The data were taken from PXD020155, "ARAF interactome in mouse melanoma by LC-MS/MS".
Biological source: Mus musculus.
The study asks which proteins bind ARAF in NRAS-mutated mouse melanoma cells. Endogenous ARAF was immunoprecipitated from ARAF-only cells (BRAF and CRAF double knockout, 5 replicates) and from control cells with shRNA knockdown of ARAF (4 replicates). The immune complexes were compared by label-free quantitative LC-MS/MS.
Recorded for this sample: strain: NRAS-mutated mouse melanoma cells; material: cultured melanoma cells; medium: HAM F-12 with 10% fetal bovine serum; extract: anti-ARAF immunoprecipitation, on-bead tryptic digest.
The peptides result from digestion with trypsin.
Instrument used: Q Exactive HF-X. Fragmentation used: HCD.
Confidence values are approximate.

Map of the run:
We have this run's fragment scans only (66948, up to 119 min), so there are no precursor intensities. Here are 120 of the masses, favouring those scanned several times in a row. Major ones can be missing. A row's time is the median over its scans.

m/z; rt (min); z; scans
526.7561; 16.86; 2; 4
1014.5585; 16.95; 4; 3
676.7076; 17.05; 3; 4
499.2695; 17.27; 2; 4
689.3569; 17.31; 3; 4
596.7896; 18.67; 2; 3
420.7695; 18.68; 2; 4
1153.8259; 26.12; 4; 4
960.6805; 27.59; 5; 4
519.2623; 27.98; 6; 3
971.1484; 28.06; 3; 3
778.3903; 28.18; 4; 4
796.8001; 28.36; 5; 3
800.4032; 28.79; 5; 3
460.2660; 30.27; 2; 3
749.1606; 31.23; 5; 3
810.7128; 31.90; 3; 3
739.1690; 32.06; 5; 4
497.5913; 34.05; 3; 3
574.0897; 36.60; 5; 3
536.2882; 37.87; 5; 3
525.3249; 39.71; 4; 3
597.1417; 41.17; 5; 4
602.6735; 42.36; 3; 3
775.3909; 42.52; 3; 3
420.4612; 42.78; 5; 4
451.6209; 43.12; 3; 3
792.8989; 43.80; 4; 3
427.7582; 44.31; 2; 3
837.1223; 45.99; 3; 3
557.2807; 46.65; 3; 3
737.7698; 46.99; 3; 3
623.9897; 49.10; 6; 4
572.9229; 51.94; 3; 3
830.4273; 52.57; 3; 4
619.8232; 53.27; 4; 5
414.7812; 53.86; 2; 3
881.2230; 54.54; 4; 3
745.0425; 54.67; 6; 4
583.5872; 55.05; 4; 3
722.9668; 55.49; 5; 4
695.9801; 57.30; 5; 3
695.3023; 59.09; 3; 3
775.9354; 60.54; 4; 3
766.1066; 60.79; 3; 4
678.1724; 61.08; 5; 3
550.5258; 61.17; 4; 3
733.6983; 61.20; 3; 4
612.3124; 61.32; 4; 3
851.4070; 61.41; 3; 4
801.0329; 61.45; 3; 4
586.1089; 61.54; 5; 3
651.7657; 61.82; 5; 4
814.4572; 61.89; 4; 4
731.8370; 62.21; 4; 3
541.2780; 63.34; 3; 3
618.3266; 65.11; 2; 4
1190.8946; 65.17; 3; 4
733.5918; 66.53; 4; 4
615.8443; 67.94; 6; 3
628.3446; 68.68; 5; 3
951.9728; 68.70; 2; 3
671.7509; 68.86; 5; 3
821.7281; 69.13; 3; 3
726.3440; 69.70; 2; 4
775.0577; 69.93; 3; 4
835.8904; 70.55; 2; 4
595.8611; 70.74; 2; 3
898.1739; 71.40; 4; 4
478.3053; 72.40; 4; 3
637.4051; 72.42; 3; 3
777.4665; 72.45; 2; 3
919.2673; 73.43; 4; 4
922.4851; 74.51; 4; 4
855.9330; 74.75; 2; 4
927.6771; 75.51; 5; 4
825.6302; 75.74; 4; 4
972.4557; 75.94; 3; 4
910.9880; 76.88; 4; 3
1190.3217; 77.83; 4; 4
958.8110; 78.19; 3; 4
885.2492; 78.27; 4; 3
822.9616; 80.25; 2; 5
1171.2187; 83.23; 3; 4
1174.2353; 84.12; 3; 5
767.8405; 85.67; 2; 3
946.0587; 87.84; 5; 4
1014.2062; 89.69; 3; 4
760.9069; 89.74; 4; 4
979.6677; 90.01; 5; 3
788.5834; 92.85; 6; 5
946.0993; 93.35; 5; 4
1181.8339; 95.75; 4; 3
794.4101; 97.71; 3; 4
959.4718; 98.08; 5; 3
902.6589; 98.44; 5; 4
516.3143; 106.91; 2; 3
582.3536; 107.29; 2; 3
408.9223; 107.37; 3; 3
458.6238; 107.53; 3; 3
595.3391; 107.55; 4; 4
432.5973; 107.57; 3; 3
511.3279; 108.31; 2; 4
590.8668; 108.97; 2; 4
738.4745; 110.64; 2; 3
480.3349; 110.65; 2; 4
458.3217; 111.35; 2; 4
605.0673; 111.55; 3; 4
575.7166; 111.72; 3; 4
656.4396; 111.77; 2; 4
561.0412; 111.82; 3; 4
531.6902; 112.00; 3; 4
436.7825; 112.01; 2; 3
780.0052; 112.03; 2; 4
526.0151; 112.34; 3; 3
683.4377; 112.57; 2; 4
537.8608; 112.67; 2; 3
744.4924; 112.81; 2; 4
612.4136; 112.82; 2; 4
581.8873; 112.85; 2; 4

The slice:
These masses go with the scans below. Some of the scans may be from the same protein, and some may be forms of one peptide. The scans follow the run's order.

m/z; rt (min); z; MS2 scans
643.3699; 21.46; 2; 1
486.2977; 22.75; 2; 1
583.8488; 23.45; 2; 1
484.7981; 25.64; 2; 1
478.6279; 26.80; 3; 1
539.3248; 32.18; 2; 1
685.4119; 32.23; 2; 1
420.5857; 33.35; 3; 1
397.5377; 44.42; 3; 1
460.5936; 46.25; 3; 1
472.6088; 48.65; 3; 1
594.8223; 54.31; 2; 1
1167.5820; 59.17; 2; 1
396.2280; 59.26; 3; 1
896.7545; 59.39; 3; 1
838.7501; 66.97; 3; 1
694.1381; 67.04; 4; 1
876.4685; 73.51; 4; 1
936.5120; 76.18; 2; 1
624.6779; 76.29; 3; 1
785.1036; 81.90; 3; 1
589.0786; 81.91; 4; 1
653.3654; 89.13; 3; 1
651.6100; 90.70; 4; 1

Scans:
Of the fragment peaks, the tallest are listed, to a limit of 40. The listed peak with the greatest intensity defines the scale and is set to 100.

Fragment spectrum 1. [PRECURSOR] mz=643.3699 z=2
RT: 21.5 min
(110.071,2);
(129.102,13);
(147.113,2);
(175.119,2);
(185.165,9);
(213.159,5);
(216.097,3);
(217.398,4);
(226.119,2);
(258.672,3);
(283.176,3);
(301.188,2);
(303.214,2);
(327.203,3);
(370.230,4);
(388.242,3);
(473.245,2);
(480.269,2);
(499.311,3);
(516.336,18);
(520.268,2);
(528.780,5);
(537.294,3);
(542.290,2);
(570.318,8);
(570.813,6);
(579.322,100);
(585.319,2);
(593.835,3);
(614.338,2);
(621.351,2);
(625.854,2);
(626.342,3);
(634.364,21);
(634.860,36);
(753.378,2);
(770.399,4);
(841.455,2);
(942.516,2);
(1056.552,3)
Interpretation: VLNTNIDGRRK
Certainty: 99%
Matched peaks:
(110.071,2) <unknown>;
(129.102,13) <y1-18>;
(147.113,2) <y1>;
(175.119,2) <unknown>;
(185.165,9) <a2>;
(213.159,5) <b2>;
(216.097,3) <int. NT>;
(217.398,4) <unknown>;
(226.119,2) <unknown>;
(258.672,3) <unknown>;
(283.176,3) <unknown>;
(301.188,2) <unknown>;
(303.214,2) <y2>;
(327.203,3) <b3>;
(370.230,4) <int. GRR>;
(388.242,3) <unknown>;
(473.245,2) <unknown>;
(480.269,2) <y8^2>;
(499.311,3) <y4-17>;
(516.336,18) <y4>;
(520.268,2) <unknown>;
(528.780,5) <y9-17^2>;
(537.294,3) <y9^2>;
(542.290,2) <b5>;
(570.318,8) <b10^2>;
(570.813,6) <unknown>;
(579.322,100) <unknown>;
(585.319,2) <y10-17^2>;
(593.835,3) <y10^2>;
(614.338,2) <y5-17>;
(621.351,2) <unknown>;
(625.854,2) <unknown>;
(626.342,3) <unknown>;
(634.364,21) <p-18^2>;
(634.860,36) <p-17^2>;
(753.378,2) <b7-17>;
(770.399,4) <b7>;
(841.455,2) <y7-17>;
(942.516,2) <y8-17>;
(1056.552,3) <y9-17>

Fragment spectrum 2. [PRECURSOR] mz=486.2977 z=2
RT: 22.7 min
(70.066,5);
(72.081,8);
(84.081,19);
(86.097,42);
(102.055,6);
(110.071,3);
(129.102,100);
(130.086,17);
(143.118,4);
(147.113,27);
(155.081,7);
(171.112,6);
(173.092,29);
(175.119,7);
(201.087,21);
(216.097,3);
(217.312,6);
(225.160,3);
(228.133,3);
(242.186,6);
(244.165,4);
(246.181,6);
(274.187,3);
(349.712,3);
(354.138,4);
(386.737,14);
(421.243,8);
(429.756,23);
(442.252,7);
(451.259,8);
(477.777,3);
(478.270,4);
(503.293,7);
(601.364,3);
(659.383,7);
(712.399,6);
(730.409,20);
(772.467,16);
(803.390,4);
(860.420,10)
Interpretation: LKEQNLVK
Certainty: 99%
Matched peaks:
(70.066,5) <unknown>;
(72.081,8) <immonium V>;
(84.081,19) <immonium K-17>;
(86.097,42) <immonium L/I>;
(102.055,6) <immonium E>;
(110.071,3) <unknown>;
(129.102,100) <y1-18>;
(130.086,17) <y1-17>;
(143.118,4) <unknown>;
(147.113,27) <y1>;
(155.081,7) <unknown>;
(171.112,6) <unknown>;
(173.092,29) <unknown>;
(175.119,7) <unknown>;
(201.087,21) <unknown>;
(216.097,3) <unknown>;
(217.312,6) <unknown>;
(225.160,3) <b2-17>;
(228.133,3) <unknown>;
(242.186,6) <b2>;
(244.165,4) <unknown>;
(246.181,6) <y2>;
(274.187,3) <unknown>;
(349.712,3) <unknown>;
(354.138,4) <unknown>;
(386.737,14) <unknown>;
(421.243,8) <y7-17^2>;
(429.756,23) <y7^2>;
(442.252,7) <unknown>;
(451.259,8) <unknown>;
(477.777,3) <unknown>;
(478.270,4) <unknown>;
(503.293,7) <unknown>;
(601.364,3) <y5>;
(659.383,7) <unknown>;
(712.399,6) <y6-18>;
(730.409,20) <y6>;
(772.467,16) <unknown>;
(803.390,4) <unknown>;
(860.420,10) <unknown>

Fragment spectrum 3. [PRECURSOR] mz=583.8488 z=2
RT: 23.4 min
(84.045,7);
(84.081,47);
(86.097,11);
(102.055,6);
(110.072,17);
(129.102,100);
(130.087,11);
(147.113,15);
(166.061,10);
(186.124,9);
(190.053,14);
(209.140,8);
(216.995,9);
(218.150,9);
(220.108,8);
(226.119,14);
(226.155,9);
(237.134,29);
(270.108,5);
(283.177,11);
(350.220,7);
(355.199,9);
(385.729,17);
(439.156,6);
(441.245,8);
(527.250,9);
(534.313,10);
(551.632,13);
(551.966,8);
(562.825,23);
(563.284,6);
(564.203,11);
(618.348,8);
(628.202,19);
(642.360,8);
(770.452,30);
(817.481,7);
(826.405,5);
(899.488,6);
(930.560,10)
Interpretation: VHLAKPSSLSK
Certainty: 99%
Matched peaks:
(84.045,7) <unknown>;
(84.081,47) <immonium K-17>;
(86.097,11) <immonium L/I>;
(102.055,6) <unknown>;
(110.072,17) <immonium H>;
(129.102,100) <y1-18>;
(130.087,11) <y1-17>;
(147.113,15) <y1>;
(166.061,10) <unknown>;
(186.124,9) <unknown>;
(190.053,14) <unknown>;
(209.140,8) <a2>;
(216.995,9) <unknown>;
(218.150,9) <unknown>;
(220.108,8) <unknown>;
(226.119,14) <unknown>;
(226.155,9) <unknown>;
(237.134,29) <b2>;
(270.108,5) <unknown>;
(283.177,11) <unknown>;
(350.220,7) <b3>;
(355.199,9) <unknown>;
(385.729,17) <unknown>;
(439.156,6) <unknown>;
(441.245,8) <unknown>;
(527.250,9) <unknown>;
(534.313,10) <y10^2>;
(551.632,13) <unknown>;
(551.966,8) <unknown>;
(562.825,23) <unknown>;
(563.284,6) <unknown>;
(564.203,11) <unknown>;
(618.348,8) <y6>;
(628.202,19) <unknown>;
(642.360,8) <unknown>;
(770.452,30) <unknown>;
(817.481,7) <y8>;
(826.405,5) <unknown>;
(899.488,6) <unknown>;
(930.560,10) <y9>

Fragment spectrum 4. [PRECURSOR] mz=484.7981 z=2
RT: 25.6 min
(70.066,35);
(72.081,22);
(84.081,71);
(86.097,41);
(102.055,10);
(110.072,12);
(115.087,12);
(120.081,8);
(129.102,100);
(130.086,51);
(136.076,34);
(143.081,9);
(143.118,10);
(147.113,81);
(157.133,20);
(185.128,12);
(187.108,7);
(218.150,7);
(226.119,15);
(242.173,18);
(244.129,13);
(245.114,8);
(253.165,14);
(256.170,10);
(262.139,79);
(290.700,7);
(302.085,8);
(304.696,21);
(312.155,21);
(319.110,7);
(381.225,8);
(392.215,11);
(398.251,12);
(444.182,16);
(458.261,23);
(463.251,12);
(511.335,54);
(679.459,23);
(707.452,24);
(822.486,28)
Interpretation: IRQLPVDK
Certainty: 99%
Matched peaks:
(70.066,35) <immonium P>;
(72.081,22) <immonium V>;
(84.081,71) <immonium K-17>;
(86.097,41) <immonium L/I>;
(102.055,10) <unknown>;
(110.072,12) <unknown>;
(115.087,12) <unknown>;
(120.081,8) <unknown>;
(129.102,100) <y1-18>;
(130.086,51) <y1-17>;
(136.076,34) <unknown>;
(143.081,9) <unknown>;
(143.118,10) <unknown>;
(147.113,81) <y1>;
(157.133,20) <unknown>;
(185.128,12) <unknown>;
(187.108,7) <unknown>;
(218.150,7) <unknown>;
(226.119,15) <unknown>;
(242.173,18) <unknown>;
(244.129,13) <y2-18>;
(245.114,8) <y2-17>;
(253.165,14) <b2-17>;
(256.170,10) <b4^2>;
(262.139,79) <y2>;
(290.700,7) <unknown>;
(302.085,8) <unknown>;
(304.696,21) <b5^2>;
(312.155,21) <int. PVD>;
(319.110,7) <unknown>;
(381.225,8) <b3-17>;
(392.215,11) <unknown>;
(398.251,12) <b3>;
(444.182,16) <unknown>;
(458.261,23) <y4>;
(463.251,12) <unknown>;
(511.335,54) <b4>;
(679.459,23) <a6>;
(707.452,24) <b6>;
(822.486,28) <b7>

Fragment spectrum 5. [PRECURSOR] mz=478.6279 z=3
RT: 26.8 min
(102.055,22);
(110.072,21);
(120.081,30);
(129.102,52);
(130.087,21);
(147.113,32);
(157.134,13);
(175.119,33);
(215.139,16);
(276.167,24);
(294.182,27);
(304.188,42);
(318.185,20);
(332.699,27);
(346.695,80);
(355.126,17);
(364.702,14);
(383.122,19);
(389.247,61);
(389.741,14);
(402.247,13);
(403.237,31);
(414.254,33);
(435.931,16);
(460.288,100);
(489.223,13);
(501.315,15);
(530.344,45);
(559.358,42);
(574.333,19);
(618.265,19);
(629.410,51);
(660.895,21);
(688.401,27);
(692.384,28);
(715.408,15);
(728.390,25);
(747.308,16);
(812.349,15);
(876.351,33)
Interpretation: IIRDHGLVNLRK
Certainty: 99%
Matched peaks:
(102.055,22) <unknown>;
(110.072,21) <immonium H>;
(120.081,30) <unknown>;
(129.102,52) <y1-18>;
(130.087,21) <y1-17>;
(147.113,32) <y1>;
(157.134,13) <unknown>;
(175.119,33) <unknown>;
(215.139,16) <unknown>;
(276.167,24) <unknown>;
(294.182,27) <unknown>;
(304.188,42) <unknown>;
(318.185,20) <b5^2>;
(332.699,27) <unknown>;
(346.695,80) <b6^2>;
(355.126,17) <unknown>;
(364.702,14) <unknown>;
(383.122,19) <unknown>;
(389.247,61) <unknown>;
(389.741,14) <unknown>;
(402.247,13) <unknown>;
(403.237,31) <b7^2>;
(414.254,33) <unknown>;
(435.931,16) <unknown>;
(460.288,100) <unknown>;
(489.223,13) <unknown>;
(501.315,15) <unknown>;
(530.344,45) <y4>;
(559.358,42) <unknown>;
(574.333,19) <unknown>;
(618.265,19) <unknown>;
(629.410,51) <y5>;
(660.895,21) <y11^2>;
(688.401,27) <unknown>;
(692.384,28) <b6>;
(715.408,15) <unknown>;
(728.390,25) <unknown>;
(747.308,16) <unknown>;
(812.349,15) <unknown>;
(876.351,33) <unknown>

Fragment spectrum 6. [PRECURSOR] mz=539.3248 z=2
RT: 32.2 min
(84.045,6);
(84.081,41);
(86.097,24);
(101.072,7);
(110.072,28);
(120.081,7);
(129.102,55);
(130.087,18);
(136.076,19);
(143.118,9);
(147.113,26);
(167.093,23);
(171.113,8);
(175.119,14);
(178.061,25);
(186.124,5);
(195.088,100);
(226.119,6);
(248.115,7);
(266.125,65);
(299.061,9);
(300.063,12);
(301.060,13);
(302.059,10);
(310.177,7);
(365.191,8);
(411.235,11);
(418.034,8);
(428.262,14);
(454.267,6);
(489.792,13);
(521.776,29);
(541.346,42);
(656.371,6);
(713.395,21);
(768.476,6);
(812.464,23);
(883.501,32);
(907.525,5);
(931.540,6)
Interpretation: VAQLRSLYK
Certainty: 99%
Matched peaks:
(84.045,6) <immonium Q-17>;
(84.081,41) <immonium K-17>;
(86.097,24) <immonium L/I>;
(101.072,7) <immonium Q>;
(110.072,28) <unknown>;
(120.081,7) <unknown>;
(129.102,55) <y1-18>;
(130.087,18) <y1-17>;
(136.076,19) <immonium Y>;
(143.118,9) <a2>;
(147.113,26) <y1>;
(167.093,23) <unknown>;
(171.113,8) <b2>;
(175.119,14) <unknown>;
(178.061,25) <unknown>;
(186.124,5) <unknown>;
(195.088,100) <unknown>;
(226.119,6) <unknown>;
(248.115,7) <unknown>;
(266.125,65) <unknown>;
(299.061,9) <unknown>;
(300.063,12) <unknown>;
(301.060,13) <unknown>;
(302.059,10) <unknown>;
(310.177,7) <y2>;
(365.191,8) <unknown>;
(411.235,11) <unknown>;
(418.034,8) <unknown>;
(428.262,14) <unknown>;
(454.267,6) <y7^2>;
(489.792,13) <y8^2>;
(521.776,29) <unknown>;
(541.346,42) <unknown>;
(656.371,6) <unknown>;
(713.395,21) <unknown>;
(768.476,6) <b7>;
(812.464,23) <unknown>;
(883.501,32) <unknown>;
(907.525,5) <y7>;
(931.540,6) <b8>

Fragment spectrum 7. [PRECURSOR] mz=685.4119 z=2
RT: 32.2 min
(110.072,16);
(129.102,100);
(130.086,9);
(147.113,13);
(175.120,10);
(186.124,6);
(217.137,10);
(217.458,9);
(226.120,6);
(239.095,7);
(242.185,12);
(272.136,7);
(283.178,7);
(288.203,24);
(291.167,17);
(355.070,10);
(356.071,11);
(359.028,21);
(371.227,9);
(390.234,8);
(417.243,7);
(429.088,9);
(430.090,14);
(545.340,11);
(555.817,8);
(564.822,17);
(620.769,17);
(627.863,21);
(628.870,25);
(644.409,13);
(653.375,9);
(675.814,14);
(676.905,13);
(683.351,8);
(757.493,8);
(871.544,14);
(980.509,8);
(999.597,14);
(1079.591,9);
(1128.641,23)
Against scan 2, this peptide measures about 398.23 Da heavier. The peaks in common include that scan's b2. Shifted by that mass, divided by the ion's charge: that scan's y1 to 545.340 (y4 here), y2 to 644.409 (y5 here), y5 to 999.597 (y8 here), y6 to 1128.641 (y9 here), y7^2 to 628.870 (y10^2 here).
Interpretation: LKEQNLVKELR
Certainty: 99%
Matched peaks:
(110.072,16) <unknown>;
(129.102,100) <unknown>;
(130.086,9) <unknown>;
(147.113,13) <unknown>;
(175.120,10) <y1>;
(186.124,6) <unknown>;
(217.137,10) <unknown>;
(217.458,9) <unknown>;
(226.120,6) <unknown>;
(239.095,7) <unknown>;
(242.185,12) <b2>;
(272.136,7) <unknown>;
(283.178,7) <unknown>;
(288.203,24) <y2>;
(291.167,17) <unknown>;
(355.070,10) <unknown>;
(356.071,11) <unknown>;
(359.028,21) <unknown>;
(371.227,9) <b3>;
(390.234,8) <unknown>;
(417.243,7) <y3>;
(429.088,9) <unknown>;
(430.090,14) <unknown>;
(545.340,11) <y4>;
(555.817,8) <y9-18^2>;
(564.822,17) <y9^2>;
(620.769,17) <unknown>;
(627.863,21) <unknown>;
(628.870,25) <y10^2>;
(644.409,13) <y5>;
(653.375,9) <unknown>;
(675.814,14) <unknown>;
(676.905,13) <p-17^2>;
(683.351,8) <unknown>;
(757.493,8) <y6>;
(871.544,14) <y7>;
(980.509,8) <unknown>;
(999.597,14) <y8>;
(1079.591,9) <unknown>;
(1128.641,23) <y9>
Probably co-isolated: DRPVSQPSLVGSK (2+, m/z 685.38): 147.113 [y1] | 272.136 [b2] | 291.167 [y3] | 390.234 [y4] | 683.351 [b6] | 1079.591 [b10]

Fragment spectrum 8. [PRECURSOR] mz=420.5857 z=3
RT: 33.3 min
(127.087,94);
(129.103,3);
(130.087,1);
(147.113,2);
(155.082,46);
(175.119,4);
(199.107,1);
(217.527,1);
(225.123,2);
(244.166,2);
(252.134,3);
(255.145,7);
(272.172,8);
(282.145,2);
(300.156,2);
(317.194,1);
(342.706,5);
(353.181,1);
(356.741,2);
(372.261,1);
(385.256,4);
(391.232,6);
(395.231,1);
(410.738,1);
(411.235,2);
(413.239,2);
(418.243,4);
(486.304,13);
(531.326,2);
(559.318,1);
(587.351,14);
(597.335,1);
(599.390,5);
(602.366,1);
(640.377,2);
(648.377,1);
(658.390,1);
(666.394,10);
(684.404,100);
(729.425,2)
Interpretation: TLRSTVALTAAR
Certainty: 99%
Matched peaks:
(127.087,94) <unknown>;
(129.103,3) <unknown>;
(130.087,1) <unknown>;
(147.113,2) <unknown>;
(155.082,46) <unknown>;
(175.119,4) <y1>;
(199.107,1) <unknown>;
(217.527,1) <unknown>;
(225.123,2) <unknown>;
(244.166,2) <unknown>;
(252.134,3) <unknown>;
(255.145,7) <unknown>;
(272.172,8) <unknown>;
(282.145,2) <unknown>;
(300.156,2) <unknown>;
(317.194,1) <y3>;
(342.706,5) <y7-17^2>;
(353.181,1) <unknown>;
(356.741,2) <unknown>;
(372.261,1) <unknown>;
(385.256,4) <unknown>;
(391.232,6) <unknown>;
(395.231,1) <unknown>;
(410.738,1) <unknown>;
(411.235,2) <unknown>;
(413.239,2) <b8-17^2>;
(418.243,4) <y4>;
(486.304,13) <unknown>;
(531.326,2) <y5>;
(559.318,1) <b5>;
(587.351,14) <unknown>;
(597.335,1) <unknown>;
(599.390,5) <unknown>;
(602.366,1) <y6>;
(640.377,2) <b6-18>;
(648.377,1) <unknown>;
(658.390,1) <b6>;
(666.394,10) <unknown>;
(684.404,100) <y7-17>;
(729.425,2) <b7>

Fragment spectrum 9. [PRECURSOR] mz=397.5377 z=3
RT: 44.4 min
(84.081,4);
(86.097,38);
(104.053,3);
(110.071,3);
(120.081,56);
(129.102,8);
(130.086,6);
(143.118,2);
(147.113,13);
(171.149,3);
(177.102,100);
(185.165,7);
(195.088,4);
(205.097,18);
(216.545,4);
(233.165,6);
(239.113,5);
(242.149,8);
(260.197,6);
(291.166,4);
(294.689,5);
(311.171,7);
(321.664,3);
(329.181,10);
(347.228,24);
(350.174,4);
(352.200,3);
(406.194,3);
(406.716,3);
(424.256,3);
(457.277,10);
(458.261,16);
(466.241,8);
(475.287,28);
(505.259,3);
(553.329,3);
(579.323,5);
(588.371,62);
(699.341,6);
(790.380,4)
Interpretation: MAVVDIYHSR
Certainty: 60%
Next best: TVQDPNTSSLK isolated at M+1 5%
Matched peaks under the best match:
(84.081,4) <unknown>;
(86.097,38) <immonium L/I>;
(104.053,3) <immonium M>;
(110.071,3) <immonium H>;
(120.081,56) <unknown>;
(129.102,8) <unknown>;
(130.086,6) <unknown>;
(143.118,2) <unknown>;
(147.113,13) <unknown>;
(171.149,3) <unknown>;
(177.102,100) <unknown>;
(185.165,7) <unknown>;
(195.088,4) <unknown>;
(205.097,18) <unknown>;
(216.545,4) <unknown>;
(233.165,6) <unknown>;
(239.113,5) <unknown>;
(242.149,8) <unknown>;
(260.197,6) <unknown>;
(291.166,4) <unknown>;
(294.689,5) <unknown>;
(311.171,7) <unknown>;
(321.664,3) <unknown>;
(329.181,10) <y5-18^2>;
(347.228,24) <unknown>;
(350.174,4) <unknown>;
(352.200,3) <unknown>;
(406.194,3) <unknown>;
(406.716,3) <unknown>;
(424.256,3) <unknown>;
(457.277,10) <unknown>;
(458.261,16) <unknown>;
(466.241,8) <unknown>;
(475.287,28) <unknown>;
(505.259,3) <unknown>;
(553.329,3) <unknown>;
(579.323,5) <unknown>;
(588.371,62) <unknown>;
(699.341,6) <unknown>;
(790.380,4) <y6>

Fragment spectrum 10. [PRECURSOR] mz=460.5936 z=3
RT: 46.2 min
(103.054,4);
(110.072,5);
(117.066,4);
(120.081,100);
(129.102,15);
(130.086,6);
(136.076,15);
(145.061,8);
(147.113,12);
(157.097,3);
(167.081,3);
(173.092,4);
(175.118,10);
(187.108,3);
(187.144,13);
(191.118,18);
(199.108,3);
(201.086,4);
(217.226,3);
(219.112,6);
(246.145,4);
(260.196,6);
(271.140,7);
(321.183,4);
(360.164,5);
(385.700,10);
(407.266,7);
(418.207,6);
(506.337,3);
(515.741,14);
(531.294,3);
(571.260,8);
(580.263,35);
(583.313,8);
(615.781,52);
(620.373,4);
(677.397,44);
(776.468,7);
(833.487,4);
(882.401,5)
Interpretation: ADVDVIVDLRHK
Certainty: 60%
Matched peaks:
(103.054,4) <unknown>;
(110.072,5) <immonium H>;
(117.066,4) <unknown>;
(120.081,100) <unknown>;
(129.102,15) <y1-18>;
(130.086,6) <y1-17>;
(136.076,15) <unknown>;
(145.061,8) <unknown>;
(147.113,12) <y1>;
(157.097,3) <unknown>;
(167.081,3) <unknown>;
(173.092,4) <unknown>;
(175.118,10) <unknown>;
(187.108,3) <unknown>;
(187.144,13) <unknown>;
(191.118,18) <unknown>;
(199.108,3) <unknown>;
(201.086,4) <unknown>;
(217.226,3) <unknown>;
(219.112,6) <unknown>;
(246.145,4) <unknown>;
(260.196,6) <unknown>;
(271.140,7) <unknown>;
(321.183,4) <unknown>;
(360.164,5) <unknown>;
(385.700,10) <unknown>;
(407.266,7) <unknown>;
(418.207,6) <unknown>;
(506.337,3) <unknown>;
(515.741,14) <unknown>;
(531.294,3) <unknown>;
(571.260,8) <unknown>;
(580.263,35) <unknown>;
(583.313,8) <unknown>;
(615.781,52) <unknown>;
(620.373,4) <unknown>;
(677.397,44) <unknown>;
(776.468,7) <unknown>;
(833.487,4) <unknown>;
(882.401,5) <unknown>
Probably co-isolated: SGVGNVFIK (2+, m/z 460.76): 145.061 [b2] | 260.196 [y2] | 407.266 [y3] | 506.337 [y4] | 620.373 [y5] | 677.397 [y6] | 776.468 [y7] | 833.487 [y8]

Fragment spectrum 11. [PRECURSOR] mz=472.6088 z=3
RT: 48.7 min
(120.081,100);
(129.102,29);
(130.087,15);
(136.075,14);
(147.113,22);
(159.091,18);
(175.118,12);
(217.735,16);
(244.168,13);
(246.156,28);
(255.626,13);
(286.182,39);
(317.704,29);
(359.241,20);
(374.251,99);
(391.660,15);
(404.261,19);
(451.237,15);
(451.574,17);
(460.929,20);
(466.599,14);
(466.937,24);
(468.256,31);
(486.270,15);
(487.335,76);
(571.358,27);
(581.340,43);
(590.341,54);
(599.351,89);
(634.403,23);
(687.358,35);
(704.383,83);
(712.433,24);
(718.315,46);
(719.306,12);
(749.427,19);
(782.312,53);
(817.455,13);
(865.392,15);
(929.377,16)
Interpretation: ELRSLLNWRTK
Certainty: 99%
Matched peaks:
(120.081,100) <unknown>;
(129.102,29) <y1-18>;
(130.087,15) <y1-17>;
(136.075,14) <unknown>;
(147.113,22) <y1>;
(159.091,18) <immonium W>;
(175.118,12) <unknown>;
(217.735,16) <unknown>;
(244.168,13) <unknown>;
(246.156,28) <unknown>;
(255.626,13) <unknown>;
(286.182,39) <unknown>;
(317.704,29) <unknown>;
(359.241,20) <unknown>;
(374.251,99) <unknown>;
(391.660,15) <unknown>;
(404.261,19) <y3>;
(451.237,15) <unknown>;
(451.574,17) <unknown>;
(460.929,20) <unknown>;
(466.599,14) <p-18^3>;
(466.937,24) <p-17^3>;
(468.256,31) <b4-18>;
(486.270,15) <b4>;
(487.335,76) <unknown>;
(571.358,27) <a5>;
(581.340,43) <b5-18>;
(590.341,54) <y4>;
(599.351,89) <b5>;
(634.403,23) <unknown>;
(687.358,35) <y5-17>;
(704.383,83) <y5>;
(712.433,24) <b6>;
(718.315,46) <unknown>;
(719.306,12) <unknown>;
(749.427,19) <unknown>;
(782.312,53) <unknown>;
(817.455,13) <unknown>;
(865.392,15) <unknown>;
(929.377,16) <unknown>
Probably co-isolated: SM[+15.9949]RFEDFLARK (3+, m/z 472.57): 374.251 [y3] | 487.335 [y4] | 634.403 [y5] | 749.427 [y6] | 782.312 [b6] | 929.377 [b7]

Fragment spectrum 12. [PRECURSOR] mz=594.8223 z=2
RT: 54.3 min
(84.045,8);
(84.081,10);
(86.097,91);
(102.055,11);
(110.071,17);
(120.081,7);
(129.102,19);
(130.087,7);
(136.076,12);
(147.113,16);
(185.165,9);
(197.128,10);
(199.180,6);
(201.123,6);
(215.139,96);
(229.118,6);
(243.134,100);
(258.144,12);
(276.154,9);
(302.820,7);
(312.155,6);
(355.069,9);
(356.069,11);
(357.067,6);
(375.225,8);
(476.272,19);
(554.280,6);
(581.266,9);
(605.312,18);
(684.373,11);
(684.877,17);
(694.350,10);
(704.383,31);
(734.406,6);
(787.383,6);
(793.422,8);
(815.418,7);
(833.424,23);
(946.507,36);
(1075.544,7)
Interpretation: LELEVETVEK
Certainty: 99%
Matched peaks:
(84.045,8) <immonium E-18>;
(84.081,10) <immonium K-17>;
(86.097,91) <immonium L/I>;
(102.055,11) <immonium E>;
(110.071,17) <unknown>;
(120.081,7) <unknown>;
(129.102,19) <y1-18>;
(130.087,7) <y1-17>;
(136.076,12) <unknown>;
(147.113,16) <y1>;
(185.165,9) <unknown>;
(197.128,10) <unknown>;
(199.180,6) <unknown>;
(201.123,6) <int. TV>;
(215.139,96) <a2>;
(229.118,6) <int. EV>;
(243.134,100) <b2>;
(258.144,12) <y2-18>;
(276.154,9) <y2>;
(302.820,7) <unknown>;
(312.155,6) <unknown>;
(355.069,9) <unknown>;
(356.069,11) <unknown>;
(357.067,6) <unknown>;
(375.225,8) <y3>;
(476.272,19) <y4>;
(554.280,6) <unknown>;
(581.266,9) <unknown>;
(605.312,18) <y5>;
(684.373,11) <unknown>;
(684.877,17) <unknown>;
(694.350,10) <unknown>;
(704.383,31) <y6>;
(734.406,6) <unknown>;
(787.383,6) <unknown>;
(793.422,8) <unknown>;
(815.418,7) <y7-18>;
(833.424,23) <y7>;
(946.507,36) <y8>;
(1075.544,7) <y9>

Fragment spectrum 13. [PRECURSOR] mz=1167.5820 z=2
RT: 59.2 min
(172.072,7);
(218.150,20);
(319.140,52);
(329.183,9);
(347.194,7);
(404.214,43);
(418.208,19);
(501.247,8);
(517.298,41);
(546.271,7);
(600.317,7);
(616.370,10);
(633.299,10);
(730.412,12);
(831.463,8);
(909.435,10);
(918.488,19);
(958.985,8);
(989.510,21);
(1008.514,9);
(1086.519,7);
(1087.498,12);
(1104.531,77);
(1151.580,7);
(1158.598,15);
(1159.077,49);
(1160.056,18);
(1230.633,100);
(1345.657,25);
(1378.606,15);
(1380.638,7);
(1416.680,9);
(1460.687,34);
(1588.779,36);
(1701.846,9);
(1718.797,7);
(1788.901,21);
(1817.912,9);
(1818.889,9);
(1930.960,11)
Interpretation: NGFVQSLKDDPSQSTNVLGEAK
Certainty: 75%
Matched peaks:
(172.072,7) <b2>;
(218.150,20) <y2>;
(319.140,52) <b3>;
(329.183,9) <y3-18>;
(347.194,7) <y3>;
(404.214,43) <y4>;
(418.208,19) <b4>;
(501.247,8) <unknown>;
(517.298,41) <y5>;
(546.271,7) <b5>;
(600.317,7) <unknown>;
(616.370,10) <y6>;
(633.299,10) <b6>;
(730.412,12) <y7>;
(831.463,8) <y8>;
(909.435,10) <b17^2>;
(918.488,19) <y9>;
(958.985,8) <y18^2>;
(989.510,21) <b9>;
(1008.514,9) <y19^2>;
(1086.519,7) <b10-18>;
(1087.498,12) <b10-17>;
(1104.531,77) <b10>;
(1151.580,7) <unknown>;
(1158.598,15) <unknown>;
(1159.077,49) <p-17^2>;
(1160.056,18) <unknown>;
(1230.633,100) <y12>;
(1345.657,25) <y13>;
(1378.606,15) <unknown>;
(1380.638,7) <unknown>;
(1416.680,9) <b13>;
(1460.687,34) <y14>;
(1588.779,36) <y15>;
(1701.846,9) <y16>;
(1718.797,7) <b16>;
(1788.901,21) <y17>;
(1817.912,9) <unknown>;
(1818.889,9) <unknown>;
(1930.960,11) <b18>

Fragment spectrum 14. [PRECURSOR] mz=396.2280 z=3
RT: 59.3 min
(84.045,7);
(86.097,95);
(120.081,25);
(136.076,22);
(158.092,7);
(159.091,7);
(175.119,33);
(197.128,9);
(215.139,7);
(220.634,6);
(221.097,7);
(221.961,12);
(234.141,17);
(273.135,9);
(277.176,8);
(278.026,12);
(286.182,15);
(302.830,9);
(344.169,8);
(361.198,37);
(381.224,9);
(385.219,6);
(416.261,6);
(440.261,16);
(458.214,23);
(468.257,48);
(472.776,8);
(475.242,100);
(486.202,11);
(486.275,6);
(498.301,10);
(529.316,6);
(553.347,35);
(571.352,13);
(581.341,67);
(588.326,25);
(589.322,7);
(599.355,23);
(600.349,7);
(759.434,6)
Compared with scan 11, this peptide measures about 229.14 Da lighter. Recurring here: that scan's b5. Moved by the same mass: scan 11's y3 to 175.119 (y1 here), y4 to 361.198 (y2 here), y5 to 475.242 (y3 here).
Interpretation: ELRSLLNWR
Certainty: 99%
Matched peaks:
(84.045,7) <immonium E-18>;
(86.097,95) <immonium L/I>;
(120.081,25) <unknown>;
(136.076,22) <unknown>;
(158.092,7) <y1-17>;
(159.091,7) <immonium W>;
(175.119,33) <y1>;
(197.128,9) <unknown>;
(215.139,7) <a2>;
(220.634,6) <unknown>;
(221.097,7) <unknown>;
(221.961,12) <unknown>;
(234.141,17) <unknown>;
(273.135,9) <unknown>;
(277.176,8) <unknown>;
(278.026,12) <unknown>;
(286.182,15) <unknown>;
(302.830,9) <unknown>;
(344.169,8) <y2-17>;
(361.198,37) <y2>;
(381.224,9) <b3-18>;
(385.219,6) <unknown>;
(416.261,6) <unknown>;
(440.261,16) <unknown>;
(458.214,23) <y3-17>;
(468.257,48) <b4-18>;
(472.776,8) <y7^2>;
(475.242,100) <y3>;
(486.202,11) <unknown>;
(486.275,6) <unknown>;
(498.301,10) <unknown>;
(529.316,6) <y8^2>;
(553.347,35) <unknown>;
(571.352,13) <unknown>;
(581.341,67) <b5-18>;
(588.326,25) <y4>;
(589.322,7) <unknown>;
(599.355,23) <b5>;
(600.349,7) <unknown>;
(759.434,6) <unknown>

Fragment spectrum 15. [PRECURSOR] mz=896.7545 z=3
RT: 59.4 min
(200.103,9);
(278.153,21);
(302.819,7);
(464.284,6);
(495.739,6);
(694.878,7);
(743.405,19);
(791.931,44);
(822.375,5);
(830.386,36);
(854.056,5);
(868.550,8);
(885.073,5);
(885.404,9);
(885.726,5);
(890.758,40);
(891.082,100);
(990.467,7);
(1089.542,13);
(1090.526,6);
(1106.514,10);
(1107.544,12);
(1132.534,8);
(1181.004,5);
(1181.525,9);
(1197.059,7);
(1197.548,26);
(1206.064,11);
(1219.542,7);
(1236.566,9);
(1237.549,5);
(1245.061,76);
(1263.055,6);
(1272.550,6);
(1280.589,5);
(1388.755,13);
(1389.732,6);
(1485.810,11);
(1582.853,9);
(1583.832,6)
Interpretation: QAPEEEEEREEEQLNRTLAEMK
Certainty: 60%
Matched peaks:
(200.103,9) <b2>;
(278.153,21) <y2>;
(302.819,7) <unknown>;
(464.284,6) <unknown>;
(495.739,6) <unknown>;
(694.878,7) <unknown>;
(743.405,19) <unknown>;
(791.931,44) <unknown>;
(822.375,5) <unknown>;
(830.386,36) <y20^3>;
(854.056,5) <unknown>;
(868.550,8) <unknown>;
(885.073,5) <unknown>;
(885.404,9) <unknown>;
(885.726,5) <unknown>;
(890.758,40) <p-18^3>;
(891.082,100) <p-17^3>;
(990.467,7) <unknown>;
(1089.542,13) <unknown>;
(1090.526,6) <unknown>;
(1106.514,10) <unknown>;
(1107.544,12) <unknown>;
(1132.534,8) <b19-18^2>;
(1181.004,5) <unknown>;
(1181.525,9) <unknown>;
(1197.059,7) <b20-18^2>;
(1197.548,26) <b20-17^2>;
(1206.064,11) <b20^2>;
(1219.542,7) <unknown>;
(1236.566,9) <y20-17^2>;
(1237.549,5) <unknown>;
(1245.061,76) <y20^2>;
(1263.055,6) <b21-17^2>;
(1272.550,6) <unknown>;
(1280.589,5) <y21^2>;
(1388.755,13) <unknown>;
(1389.732,6) <unknown>;
(1485.810,11) <unknown>;
(1582.853,9) <unknown>;
(1583.832,6) <unknown>

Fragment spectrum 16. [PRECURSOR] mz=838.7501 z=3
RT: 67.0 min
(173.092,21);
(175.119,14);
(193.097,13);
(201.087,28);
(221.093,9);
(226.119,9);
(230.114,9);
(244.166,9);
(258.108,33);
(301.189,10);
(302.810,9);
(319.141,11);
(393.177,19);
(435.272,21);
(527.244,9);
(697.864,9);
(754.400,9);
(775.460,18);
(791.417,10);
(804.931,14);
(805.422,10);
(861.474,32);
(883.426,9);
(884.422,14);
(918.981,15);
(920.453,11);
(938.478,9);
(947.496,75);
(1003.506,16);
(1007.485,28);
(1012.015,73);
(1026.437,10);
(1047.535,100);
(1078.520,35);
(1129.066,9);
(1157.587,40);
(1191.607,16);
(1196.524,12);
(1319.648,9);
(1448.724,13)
Interpretation: AEGYAEGDLTLYHRTSVTDFLR
Certainty: 99%
Matched peaks:
(173.092,21) <a2>;
(175.119,14) <y1>;
(193.097,13) <int. GY-28>;
(201.087,28) <b2>;
(221.093,9) <int. GY>;
(226.119,9) <unknown>;
(230.114,9) <a3>;
(244.166,9) <unknown>;
(258.108,33) <b3>;
(301.189,10) <unknown>;
(302.810,9) <unknown>;
(319.141,11) <unknown>;
(393.177,19) <unknown>;
(435.272,21) <y3>;
(527.244,9) <unknown>;
(697.864,9) <y11^2>;
(754.400,9) <y12^2>;
(775.460,18) <unknown>;
(791.417,10) <unknown>;
(804.931,14) <y13^2>;
(805.422,10) <unknown>;
(861.474,32) <y14^2>;
(883.426,9) <unknown>;
(884.422,14) <unknown>;
(918.981,15) <y15^2>;
(920.453,11) <unknown>;
(938.478,9) <unknown>;
(947.496,75) <y16^2>;
(1003.506,16) <y17-17^2>;
(1007.485,28) <unknown>;
(1012.015,73) <y17^2>;
(1026.437,10) <unknown>;
(1047.535,100) <y18^2>;
(1078.520,35) <unknown>;
(1129.066,9) <y19^2>;
(1157.587,40) <y20^2>;
(1191.607,16) <unknown>;
(1196.524,12) <unknown>;
(1319.648,9) <unknown>;
(1448.724,13) <unknown>

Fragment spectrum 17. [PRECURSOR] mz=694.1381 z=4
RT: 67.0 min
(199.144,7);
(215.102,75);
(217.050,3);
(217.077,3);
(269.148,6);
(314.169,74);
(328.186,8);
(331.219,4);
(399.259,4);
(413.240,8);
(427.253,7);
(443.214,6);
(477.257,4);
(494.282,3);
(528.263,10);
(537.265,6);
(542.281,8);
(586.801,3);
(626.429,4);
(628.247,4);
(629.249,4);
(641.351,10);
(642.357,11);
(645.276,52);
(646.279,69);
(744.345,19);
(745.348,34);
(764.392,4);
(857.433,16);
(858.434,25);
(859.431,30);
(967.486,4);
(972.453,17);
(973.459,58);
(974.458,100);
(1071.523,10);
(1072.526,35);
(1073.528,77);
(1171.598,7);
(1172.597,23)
Interpretation: LNERPAERLDYLGVSYGLTPRLLK
Certainty: 60%
Matched peaks:
(199.144,7) <unknown>;
(215.102,75) <unknown>;
(217.050,3) <unknown>;
(217.077,3) <unknown>;
(269.148,6) <unknown>;
(314.169,74) <unknown>;
(328.186,8) <unknown>;
(331.219,4) <unknown>;
(399.259,4) <unknown>;
(413.240,8) <unknown>;
(427.253,7) <unknown>;
(443.214,6) <unknown>;
(477.257,4) <unknown>;
(494.282,3) <unknown>;
(528.263,10) <unknown>;
(537.265,6) <unknown>;
(542.281,8) <unknown>;
(586.801,3) <unknown>;
(626.429,4) <y5>;
(628.247,4) <unknown>;
(629.249,4) <unknown>;
(641.351,10) <unknown>;
(642.357,11) <unknown>;
(645.276,52) <unknown>;
(646.279,69) <unknown>;
(744.345,19) <unknown>;
(745.348,34) <unknown>;
(764.392,4) <b13^2>;
(857.433,16) <b15^2>;
(858.434,25) <unknown>;
(859.431,30) <unknown>;
(967.486,4) <b17^2>;
(972.453,17) <unknown>;
(973.459,58) <unknown>;
(974.458,100) <unknown>;
(1071.523,10) <unknown>;
(1072.526,35) <unknown>;
(1073.528,77) <unknown>;
(1171.598,7) <unknown>;
(1172.597,23) <unknown>

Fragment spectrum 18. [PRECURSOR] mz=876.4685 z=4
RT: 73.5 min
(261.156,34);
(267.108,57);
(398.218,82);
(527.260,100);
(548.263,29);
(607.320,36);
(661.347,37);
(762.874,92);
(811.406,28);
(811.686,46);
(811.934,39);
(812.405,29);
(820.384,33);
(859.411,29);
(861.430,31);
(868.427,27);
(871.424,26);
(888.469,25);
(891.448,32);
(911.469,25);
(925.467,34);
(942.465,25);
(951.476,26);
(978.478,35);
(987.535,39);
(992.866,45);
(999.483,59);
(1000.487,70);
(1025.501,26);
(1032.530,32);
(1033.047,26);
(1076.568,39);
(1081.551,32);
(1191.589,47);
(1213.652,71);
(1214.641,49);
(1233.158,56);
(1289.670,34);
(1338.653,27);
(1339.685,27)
Interpretation: IFHEPTTVLSNSLLEHTEIKPEVNILASENK
Certainty: 90%
Matched peaks:
(261.156,34) <b2>;
(267.108,57) <int. HE>;
(398.218,82) <b3>;
(527.260,100) <b4>;
(548.263,29) <y5>;
(607.320,36) <y11^2>;
(661.347,37) <y6>;
(762.874,92) <unknown>;
(811.406,28) <unknown>;
(811.686,46) <unknown>;
(811.934,39) <unknown>;
(812.405,29) <unknown>;
(820.384,33) <unknown>;
(859.411,29) <unknown>;
(861.430,31) <unknown>;
(868.427,27) <unknown>;
(871.424,26) <unknown>;
(888.469,25) <y8>;
(891.448,32) <unknown>;
(911.469,25) <y16^2>;
(925.467,34) <b8>;
(942.465,25) <unknown>;
(951.476,26) <b17-18^2>;
(978.478,35) <unknown>;
(987.535,39) <y9>;
(992.866,45) <y27^3>;
(999.483,59) <unknown>;
(1000.487,70) <unknown>;
(1025.501,26) <unknown>;
(1032.530,32) <y18^2>;
(1033.047,26) <unknown>;
(1076.568,39) <unknown>;
(1081.551,32) <b19^2>;
(1191.589,47) <unknown>;
(1213.652,71) <y11>;
(1214.641,49) <unknown>;
(1233.158,56) <y22^2>;
(1289.670,34) <y23^2>;
(1338.653,27) <unknown>;
(1339.685,27) <unknown>

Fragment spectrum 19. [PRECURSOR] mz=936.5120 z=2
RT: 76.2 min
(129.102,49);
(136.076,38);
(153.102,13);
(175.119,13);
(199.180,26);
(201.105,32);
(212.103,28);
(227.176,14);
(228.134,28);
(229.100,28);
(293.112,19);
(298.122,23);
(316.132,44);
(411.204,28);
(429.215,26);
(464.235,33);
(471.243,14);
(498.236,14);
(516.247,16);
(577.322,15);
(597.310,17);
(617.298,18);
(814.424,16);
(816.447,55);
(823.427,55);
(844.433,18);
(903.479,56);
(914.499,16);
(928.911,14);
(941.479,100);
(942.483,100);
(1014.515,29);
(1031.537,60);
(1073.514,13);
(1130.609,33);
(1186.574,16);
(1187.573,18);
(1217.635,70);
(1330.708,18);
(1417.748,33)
Interpretation: LLPMSLSVQSPAALSTEK
Certainty: 99%
Matched peaks:
(129.102,49) <y1-18>;
(136.076,38) <unknown>;
(153.102,13) <unknown>;
(175.119,13) <unknown>;
(199.180,26) <a2>;
(201.105,32) <int. PM-28>;
(212.103,28) <unknown>;
(227.176,14) <b2>;
(228.134,28) <int. VQ>;
(229.100,28) <int. PM>;
(293.112,19) <unknown>;
(298.122,23) <int. PMS-18>;
(316.132,44) <int. PMS>;
(411.204,28) <unknown>;
(429.215,26) <int. LPMS>;
(464.235,33) <y4>;
(471.243,14) <unknown>;
(498.236,14) <unknown>;
(516.247,16) <int. PMSLS>;
(577.322,15) <y5>;
(597.310,17) <unknown>;
(617.298,18) <unknown>;
(814.424,16) <y16-18^2>;
(816.447,55) <y8>;
(823.427,55) <y16^2>;
(844.433,18) <unknown>;
(903.479,56) <y9>;
(914.499,16) <unknown>;
(928.911,14) <unknown>;
(941.479,100) <unknown>;
(942.483,100) <unknown>;
(1014.515,29) <y10-17>;
(1031.537,60) <y10>;
(1073.514,13) <unknown>;
(1130.609,33) <y11>;
(1186.574,16) <unknown>;
(1187.573,18) <unknown>;
(1217.635,70) <y12>;
(1330.708,18) <unknown>;
(1417.748,33) <y14>

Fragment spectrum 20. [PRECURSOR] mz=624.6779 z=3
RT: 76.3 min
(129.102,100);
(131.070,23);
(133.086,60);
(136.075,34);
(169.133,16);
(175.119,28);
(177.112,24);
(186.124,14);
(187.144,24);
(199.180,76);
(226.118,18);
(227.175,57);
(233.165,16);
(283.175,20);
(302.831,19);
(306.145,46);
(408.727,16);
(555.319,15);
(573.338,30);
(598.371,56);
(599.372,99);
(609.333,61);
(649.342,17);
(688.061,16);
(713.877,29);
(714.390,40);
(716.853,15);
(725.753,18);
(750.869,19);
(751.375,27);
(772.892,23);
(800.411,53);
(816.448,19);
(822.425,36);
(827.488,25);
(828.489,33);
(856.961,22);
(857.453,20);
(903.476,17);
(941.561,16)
The same neutral mass as scan 19, at another charge and at about the same time. Shared peaks include that scan's b2, y8 and y9.
Interpretation: LLPMSLSVQSPAALSTEK
Certainty: 60%
Matched peaks:
(129.102,100) <y1-18>;
(131.070,23) <unknown>;
(133.086,60) <unknown>;
(136.075,34) <unknown>;
(169.133,16) <unknown>;
(175.119,28) <unknown>;
(177.112,24) <unknown>;
(186.124,14) <unknown>;
(187.144,24) <unknown>;
(199.180,76) <a2>;
(226.118,18) <unknown>;
(227.175,57) <b2>;
(233.165,16) <unknown>;
(283.175,20) <unknown>;
(302.831,19) <unknown>;
(306.145,46) <unknown>;
(408.727,16) <y8^2>;
(555.319,15) <unknown>;
(573.338,30) <unknown>;
(598.371,56) <unknown>;
(599.372,99) <unknown>;
(609.333,61) <unknown>;
(649.342,17) <unknown>;
(688.061,16) <unknown>;
(713.877,29) <unknown>;
(714.390,40) <unknown>;
(716.853,15) <unknown>;
(725.753,18) <unknown>;
(750.869,19) <unknown>;
(751.375,27) <unknown>;
(772.892,23) <unknown>;
(800.411,53) <unknown>;
(816.448,19) <y8>;
(822.425,36) <unknown>;
(827.488,25) <unknown>;
(828.489,33) <unknown>;
(856.961,22) <unknown>;
(857.453,20) <unknown>;
(903.476,17) <y9>;
(941.561,16) <unknown>

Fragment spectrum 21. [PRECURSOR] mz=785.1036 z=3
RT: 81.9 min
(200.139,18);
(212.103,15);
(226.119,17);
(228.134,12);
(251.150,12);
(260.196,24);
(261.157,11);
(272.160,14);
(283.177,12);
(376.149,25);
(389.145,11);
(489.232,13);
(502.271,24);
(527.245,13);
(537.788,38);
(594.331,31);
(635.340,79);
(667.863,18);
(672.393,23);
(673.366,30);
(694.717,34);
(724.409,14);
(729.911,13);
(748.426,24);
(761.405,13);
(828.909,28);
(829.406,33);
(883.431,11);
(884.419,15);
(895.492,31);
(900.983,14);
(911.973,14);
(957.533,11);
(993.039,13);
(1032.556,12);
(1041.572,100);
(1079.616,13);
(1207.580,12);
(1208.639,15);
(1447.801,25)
Interpretation: SALPALGREHLEALFLPYDLK
Certainty: 99%
Matched peaks:
(200.139,18) <unknown>;
(212.103,15) <unknown>;
(226.119,17) <unknown>;
(228.134,12) <unknown>;
(251.150,12) <int. HL>;
(260.196,24) <y2>;
(261.157,11) <unknown>;
(272.160,14) <b3>;
(283.177,12) <unknown>;
(376.149,25) <int. PYD>;
(389.145,11) <unknown>;
(489.232,13) <int. LPYD>;
(502.271,24) <unknown>;
(527.245,13) <unknown>;
(537.788,38) <unknown>;
(594.331,31) <unknown>;
(635.340,79) <y5>;
(667.863,18) <unknown>;
(672.393,23) <unknown>;
(673.366,30) <b13^2>;
(694.717,34) <y18^3>;
(724.409,14) <unknown>;
(729.911,13) <b14^2>;
(748.426,24) <y6>;
(761.405,13) <unknown>;
(828.909,28) <unknown>;
(829.406,33) <unknown>;
(883.431,11) <unknown>;
(884.419,15) <unknown>;
(895.492,31) <b9>;
(900.983,14) <y15^2>;
(911.973,14) <unknown>;
(957.533,11) <y16^2>;
(993.039,13) <y17^2>;
(1032.556,12) <b10>;
(1041.572,100) <y18^2>;
(1079.616,13) <y9>;
(1207.580,12) <unknown>;
(1208.639,15) <y10>;
(1447.801,25) <unknown>

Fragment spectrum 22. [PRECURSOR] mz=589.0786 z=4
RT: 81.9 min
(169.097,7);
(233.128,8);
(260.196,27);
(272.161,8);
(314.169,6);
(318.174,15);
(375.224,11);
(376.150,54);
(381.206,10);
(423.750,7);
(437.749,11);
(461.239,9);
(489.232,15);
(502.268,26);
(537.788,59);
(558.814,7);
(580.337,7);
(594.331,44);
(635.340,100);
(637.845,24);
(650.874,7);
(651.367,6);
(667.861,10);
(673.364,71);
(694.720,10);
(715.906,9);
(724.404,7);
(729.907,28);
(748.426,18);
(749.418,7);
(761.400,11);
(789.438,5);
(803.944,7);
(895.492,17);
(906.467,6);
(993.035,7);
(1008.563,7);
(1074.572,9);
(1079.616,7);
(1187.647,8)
The same neutral mass as scan 21, at another charge and at about the same time. The peaks in common include that scan's b13^2, b14^2, y2, y5, y6, y9, y17^2 and y18^3.
Interpretation: SALPALGREHLEALFLPYDLK
Certainty: 99%
Matched peaks:
(169.097,7) <int. PA>;
(233.128,8) <unknown>;
(260.196,27) <y2>;
(272.161,8) <b3>;
(314.169,6) <int. LEA>;
(318.174,15) <y5^2>;
(375.224,11) <y3>;
(376.150,54) <int. PYD>;
(381.206,10) <unknown>;
(423.750,7) <unknown>;
(437.749,11) <unknown>;
(461.239,9) <int. EALF>;
(489.232,15) <int. LPYD>;
(502.268,26) <unknown>;
(537.788,59) <unknown>;
(558.814,7) <unknown>;
(580.337,7) <unknown>;
(594.331,44) <unknown>;
(635.340,100) <y5>;
(637.845,24) <b12^2>;
(650.874,7) <unknown>;
(651.367,6) <unknown>;
(667.861,10) <unknown>;
(673.364,71) <b13^2>;
(694.720,10) <y18^3>;
(715.906,9) <unknown>;
(724.404,7) <unknown>;
(729.907,28) <b14^2>;
(748.426,18) <y6>;
(749.418,7) <b8-17>;
(761.400,11) <unknown>;
(789.438,5) <unknown>;
(803.944,7) <unknown>;
(895.492,17) <b9>;
(906.467,6) <unknown>;
(993.035,7) <y17^2>;
(1008.563,7) <y8>;
(1074.572,9) <unknown>;
(1079.616,7) <y9>;
(1187.647,8) <unknown>

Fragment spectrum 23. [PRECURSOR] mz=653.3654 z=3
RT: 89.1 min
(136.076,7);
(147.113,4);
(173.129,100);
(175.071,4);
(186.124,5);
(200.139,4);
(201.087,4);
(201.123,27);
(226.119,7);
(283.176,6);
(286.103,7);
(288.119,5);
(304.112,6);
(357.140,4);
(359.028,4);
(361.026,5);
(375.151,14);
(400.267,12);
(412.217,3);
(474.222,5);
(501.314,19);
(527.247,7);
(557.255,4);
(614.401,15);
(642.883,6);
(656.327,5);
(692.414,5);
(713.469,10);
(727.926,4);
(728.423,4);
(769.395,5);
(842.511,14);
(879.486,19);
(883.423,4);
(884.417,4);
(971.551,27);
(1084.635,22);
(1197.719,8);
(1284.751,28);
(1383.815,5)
Interpretation: TVSSEAVSLLEEVITPRK
Certainty: 99%
Matched peaks:
(136.076,7) <unknown>;
(147.113,4) <y1>;
(173.129,100) <a2>;
(175.071,4) <int. SS>;
(186.124,5) <unknown>;
(200.139,4) <unknown>;
(201.087,4) <int. EA>;
(201.123,27) <b2>;
(226.119,7) <unknown>;
(283.176,6) <unknown>;
(286.103,7) <int. SSE-18>;
(288.119,5) <int. SEA>;
(304.112,6) <int. SSE>;
(357.140,4) <unknown>;
(359.028,4) <unknown>;
(361.026,5) <unknown>;
(375.151,14) <int. SSEA>;
(400.267,12) <y3>;
(412.217,3) <unknown>;
(474.222,5) <unknown>;
(501.314,19) <y4>;
(527.247,7) <unknown>;
(557.255,4) <b6-18>;
(614.401,15) <y5>;
(642.883,6) <y11^2>;
(656.327,5) <b7-18>;
(692.414,5) <y12^2>;
(713.469,10) <y6>;
(727.926,4) <y13^2>;
(728.423,4) <y13^2 isotope>;
(769.395,5) <unknown>;
(842.511,14) <y7>;
(879.486,19) <y16^2>;
(883.423,4) <unknown>;
(884.417,4) <unknown>;
(971.551,27) <y8>;
(1084.635,22) <y9>;
(1197.719,8) <y10>;
(1284.751,28) <y11>;
(1383.815,5) <y12>

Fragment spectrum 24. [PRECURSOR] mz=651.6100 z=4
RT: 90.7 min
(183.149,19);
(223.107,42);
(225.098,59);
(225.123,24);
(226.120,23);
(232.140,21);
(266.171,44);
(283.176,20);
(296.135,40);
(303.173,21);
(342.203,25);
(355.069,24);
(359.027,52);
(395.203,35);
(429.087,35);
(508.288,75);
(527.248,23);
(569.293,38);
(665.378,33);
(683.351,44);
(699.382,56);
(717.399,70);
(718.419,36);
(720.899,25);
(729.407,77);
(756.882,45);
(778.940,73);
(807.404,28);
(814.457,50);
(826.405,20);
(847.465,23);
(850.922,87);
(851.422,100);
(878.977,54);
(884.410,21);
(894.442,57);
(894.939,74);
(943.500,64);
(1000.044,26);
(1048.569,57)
Interpretation: SHAVLPLEEAVQEAKELLDSRLR
Certainty: 99%
Matched peaks:
(183.149,19) <unknown>;
(223.107,42) <unknown>;
(225.098,59) <b2>;
(225.123,24) <unknown>;
(226.120,23) <unknown>;
(232.140,21) <unknown>;
(266.171,44) <y4^2>;
(283.176,20) <unknown>;
(296.135,40) <b3>;
(303.173,21) <b6^2>;
(342.203,25) <int. LLD>;
(355.069,24) <unknown>;
(359.027,52) <unknown>;
(395.203,35) <b4>;
(429.087,35) <unknown>;
(508.288,75) <b5>;
(527.248,23) <unknown>;
(569.293,38) <unknown>;
(665.378,33) <y11^2>;
(683.351,44) <unknown>;
(699.382,56) <y18^3>;
(717.399,70) <unknown>;
(718.419,36) <b7>;
(720.899,25) <y12-17^2>;
(729.407,77) <y12^2>;
(756.882,45) <unknown>;
(778.940,73) <y13^2>;
(807.404,28) <unknown>;
(814.457,50) <y14^2>;
(826.405,20) <unknown>;
(847.465,23) <b8>;
(850.922,87) <unknown>;
(851.422,100) <unknown>;
(878.977,54) <y15^2>;
(884.410,21) <unknown>;
(894.442,57) <unknown>;
(894.939,74) <unknown>;
(943.500,64) <y16^2>;
(1000.044,26) <y17^2>;
(1048.569,57) <y18^2>

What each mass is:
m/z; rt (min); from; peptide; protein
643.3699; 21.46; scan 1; VLNTNIDGRRK; Rps18
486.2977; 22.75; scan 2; LKEQNLVK; Hira
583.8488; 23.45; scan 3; VHLAKPSSLSK; Hira
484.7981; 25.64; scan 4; IRQLPVDK; Ftsj3
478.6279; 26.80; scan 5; IIRDHGLVNLRK; Tada2a
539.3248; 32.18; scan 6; VAQLRSLYK; Ftsj3
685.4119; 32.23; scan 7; LKEQNLVKELR; Hira
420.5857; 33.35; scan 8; TLRSTVALTAAR; Nat10
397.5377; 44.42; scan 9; MAVVDIYHSR (uncertain); Tada2a, if the peptide is right
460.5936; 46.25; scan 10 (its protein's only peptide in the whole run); ADVDVIVDLRHK (uncertain); Trappc8, if the peptide is right (rests on one peptide)
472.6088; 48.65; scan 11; ELRSLLNWRTK; Ftsj3
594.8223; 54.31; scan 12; LELEVETVEK; Hira
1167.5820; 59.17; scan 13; NGFVQSLKDDPSQSTNVLGEAK (uncertain); -
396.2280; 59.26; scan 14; ELRSLLNWR; Ftsj3
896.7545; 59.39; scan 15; QAPEEEEEREEEQLNRTLAEMK (uncertain); Ftsj3, if the peptide is right
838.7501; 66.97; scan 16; AEGYAEGDLTLYHRTSVTDFLR; Ftsj3
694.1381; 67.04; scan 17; LNERPAERLDYLGVSYGLTPRLLK (uncertain); Nat10, if the peptide is right
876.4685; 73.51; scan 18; IFHEPTTVLSNSLLEHTEIKPEVNILASENK; Kansl1l
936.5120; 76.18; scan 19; LLPMSLSVQSPAALSTEK; Hira
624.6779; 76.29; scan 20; LLPMSLSVQSPAALSTEK (uncertain); Hira, if the peptide is right
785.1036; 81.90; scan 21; SALPALGREHLEALFLPYDLK; Nat10
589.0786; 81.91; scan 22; SALPALGREHLEALFLPYDLK; Nat10
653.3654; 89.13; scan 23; TVSSEAVSLLEEVITPRK; Nat10
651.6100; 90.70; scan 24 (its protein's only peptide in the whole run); SHAVLPLEEAVQEAKELLDSRLR; Trim7 (rests on one peptide)

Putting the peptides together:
- Scans 2, 3, 7, 12 and 19: 5 peptides of Protein HIRA (Hira, Q61666). These scans cover residues 592-602, 616-626, 629-638 and 650-667 of its 1015 residues. Scan 20 may belong here too.
- Scans 4, 6, 11, 14 and 16: 5 peptides of pre-rRNA 2'-O-ribose RNA methyltransferase FTSJ3 (Ftsj3, Q9DBE9). These scans cover residues 238-259, 304-314, 705-712 and 770-778 of its 838 residues. Scan 15 may belong here too.
- Scans 8, 21, 22 and 23: 3 peptides of RNA cytidine acetyltransferase (Nat10, Q8K224). These scans cover residues 275-286, 672-689 and 803-823 of its 1024 residues. Scan 17 may belong here too.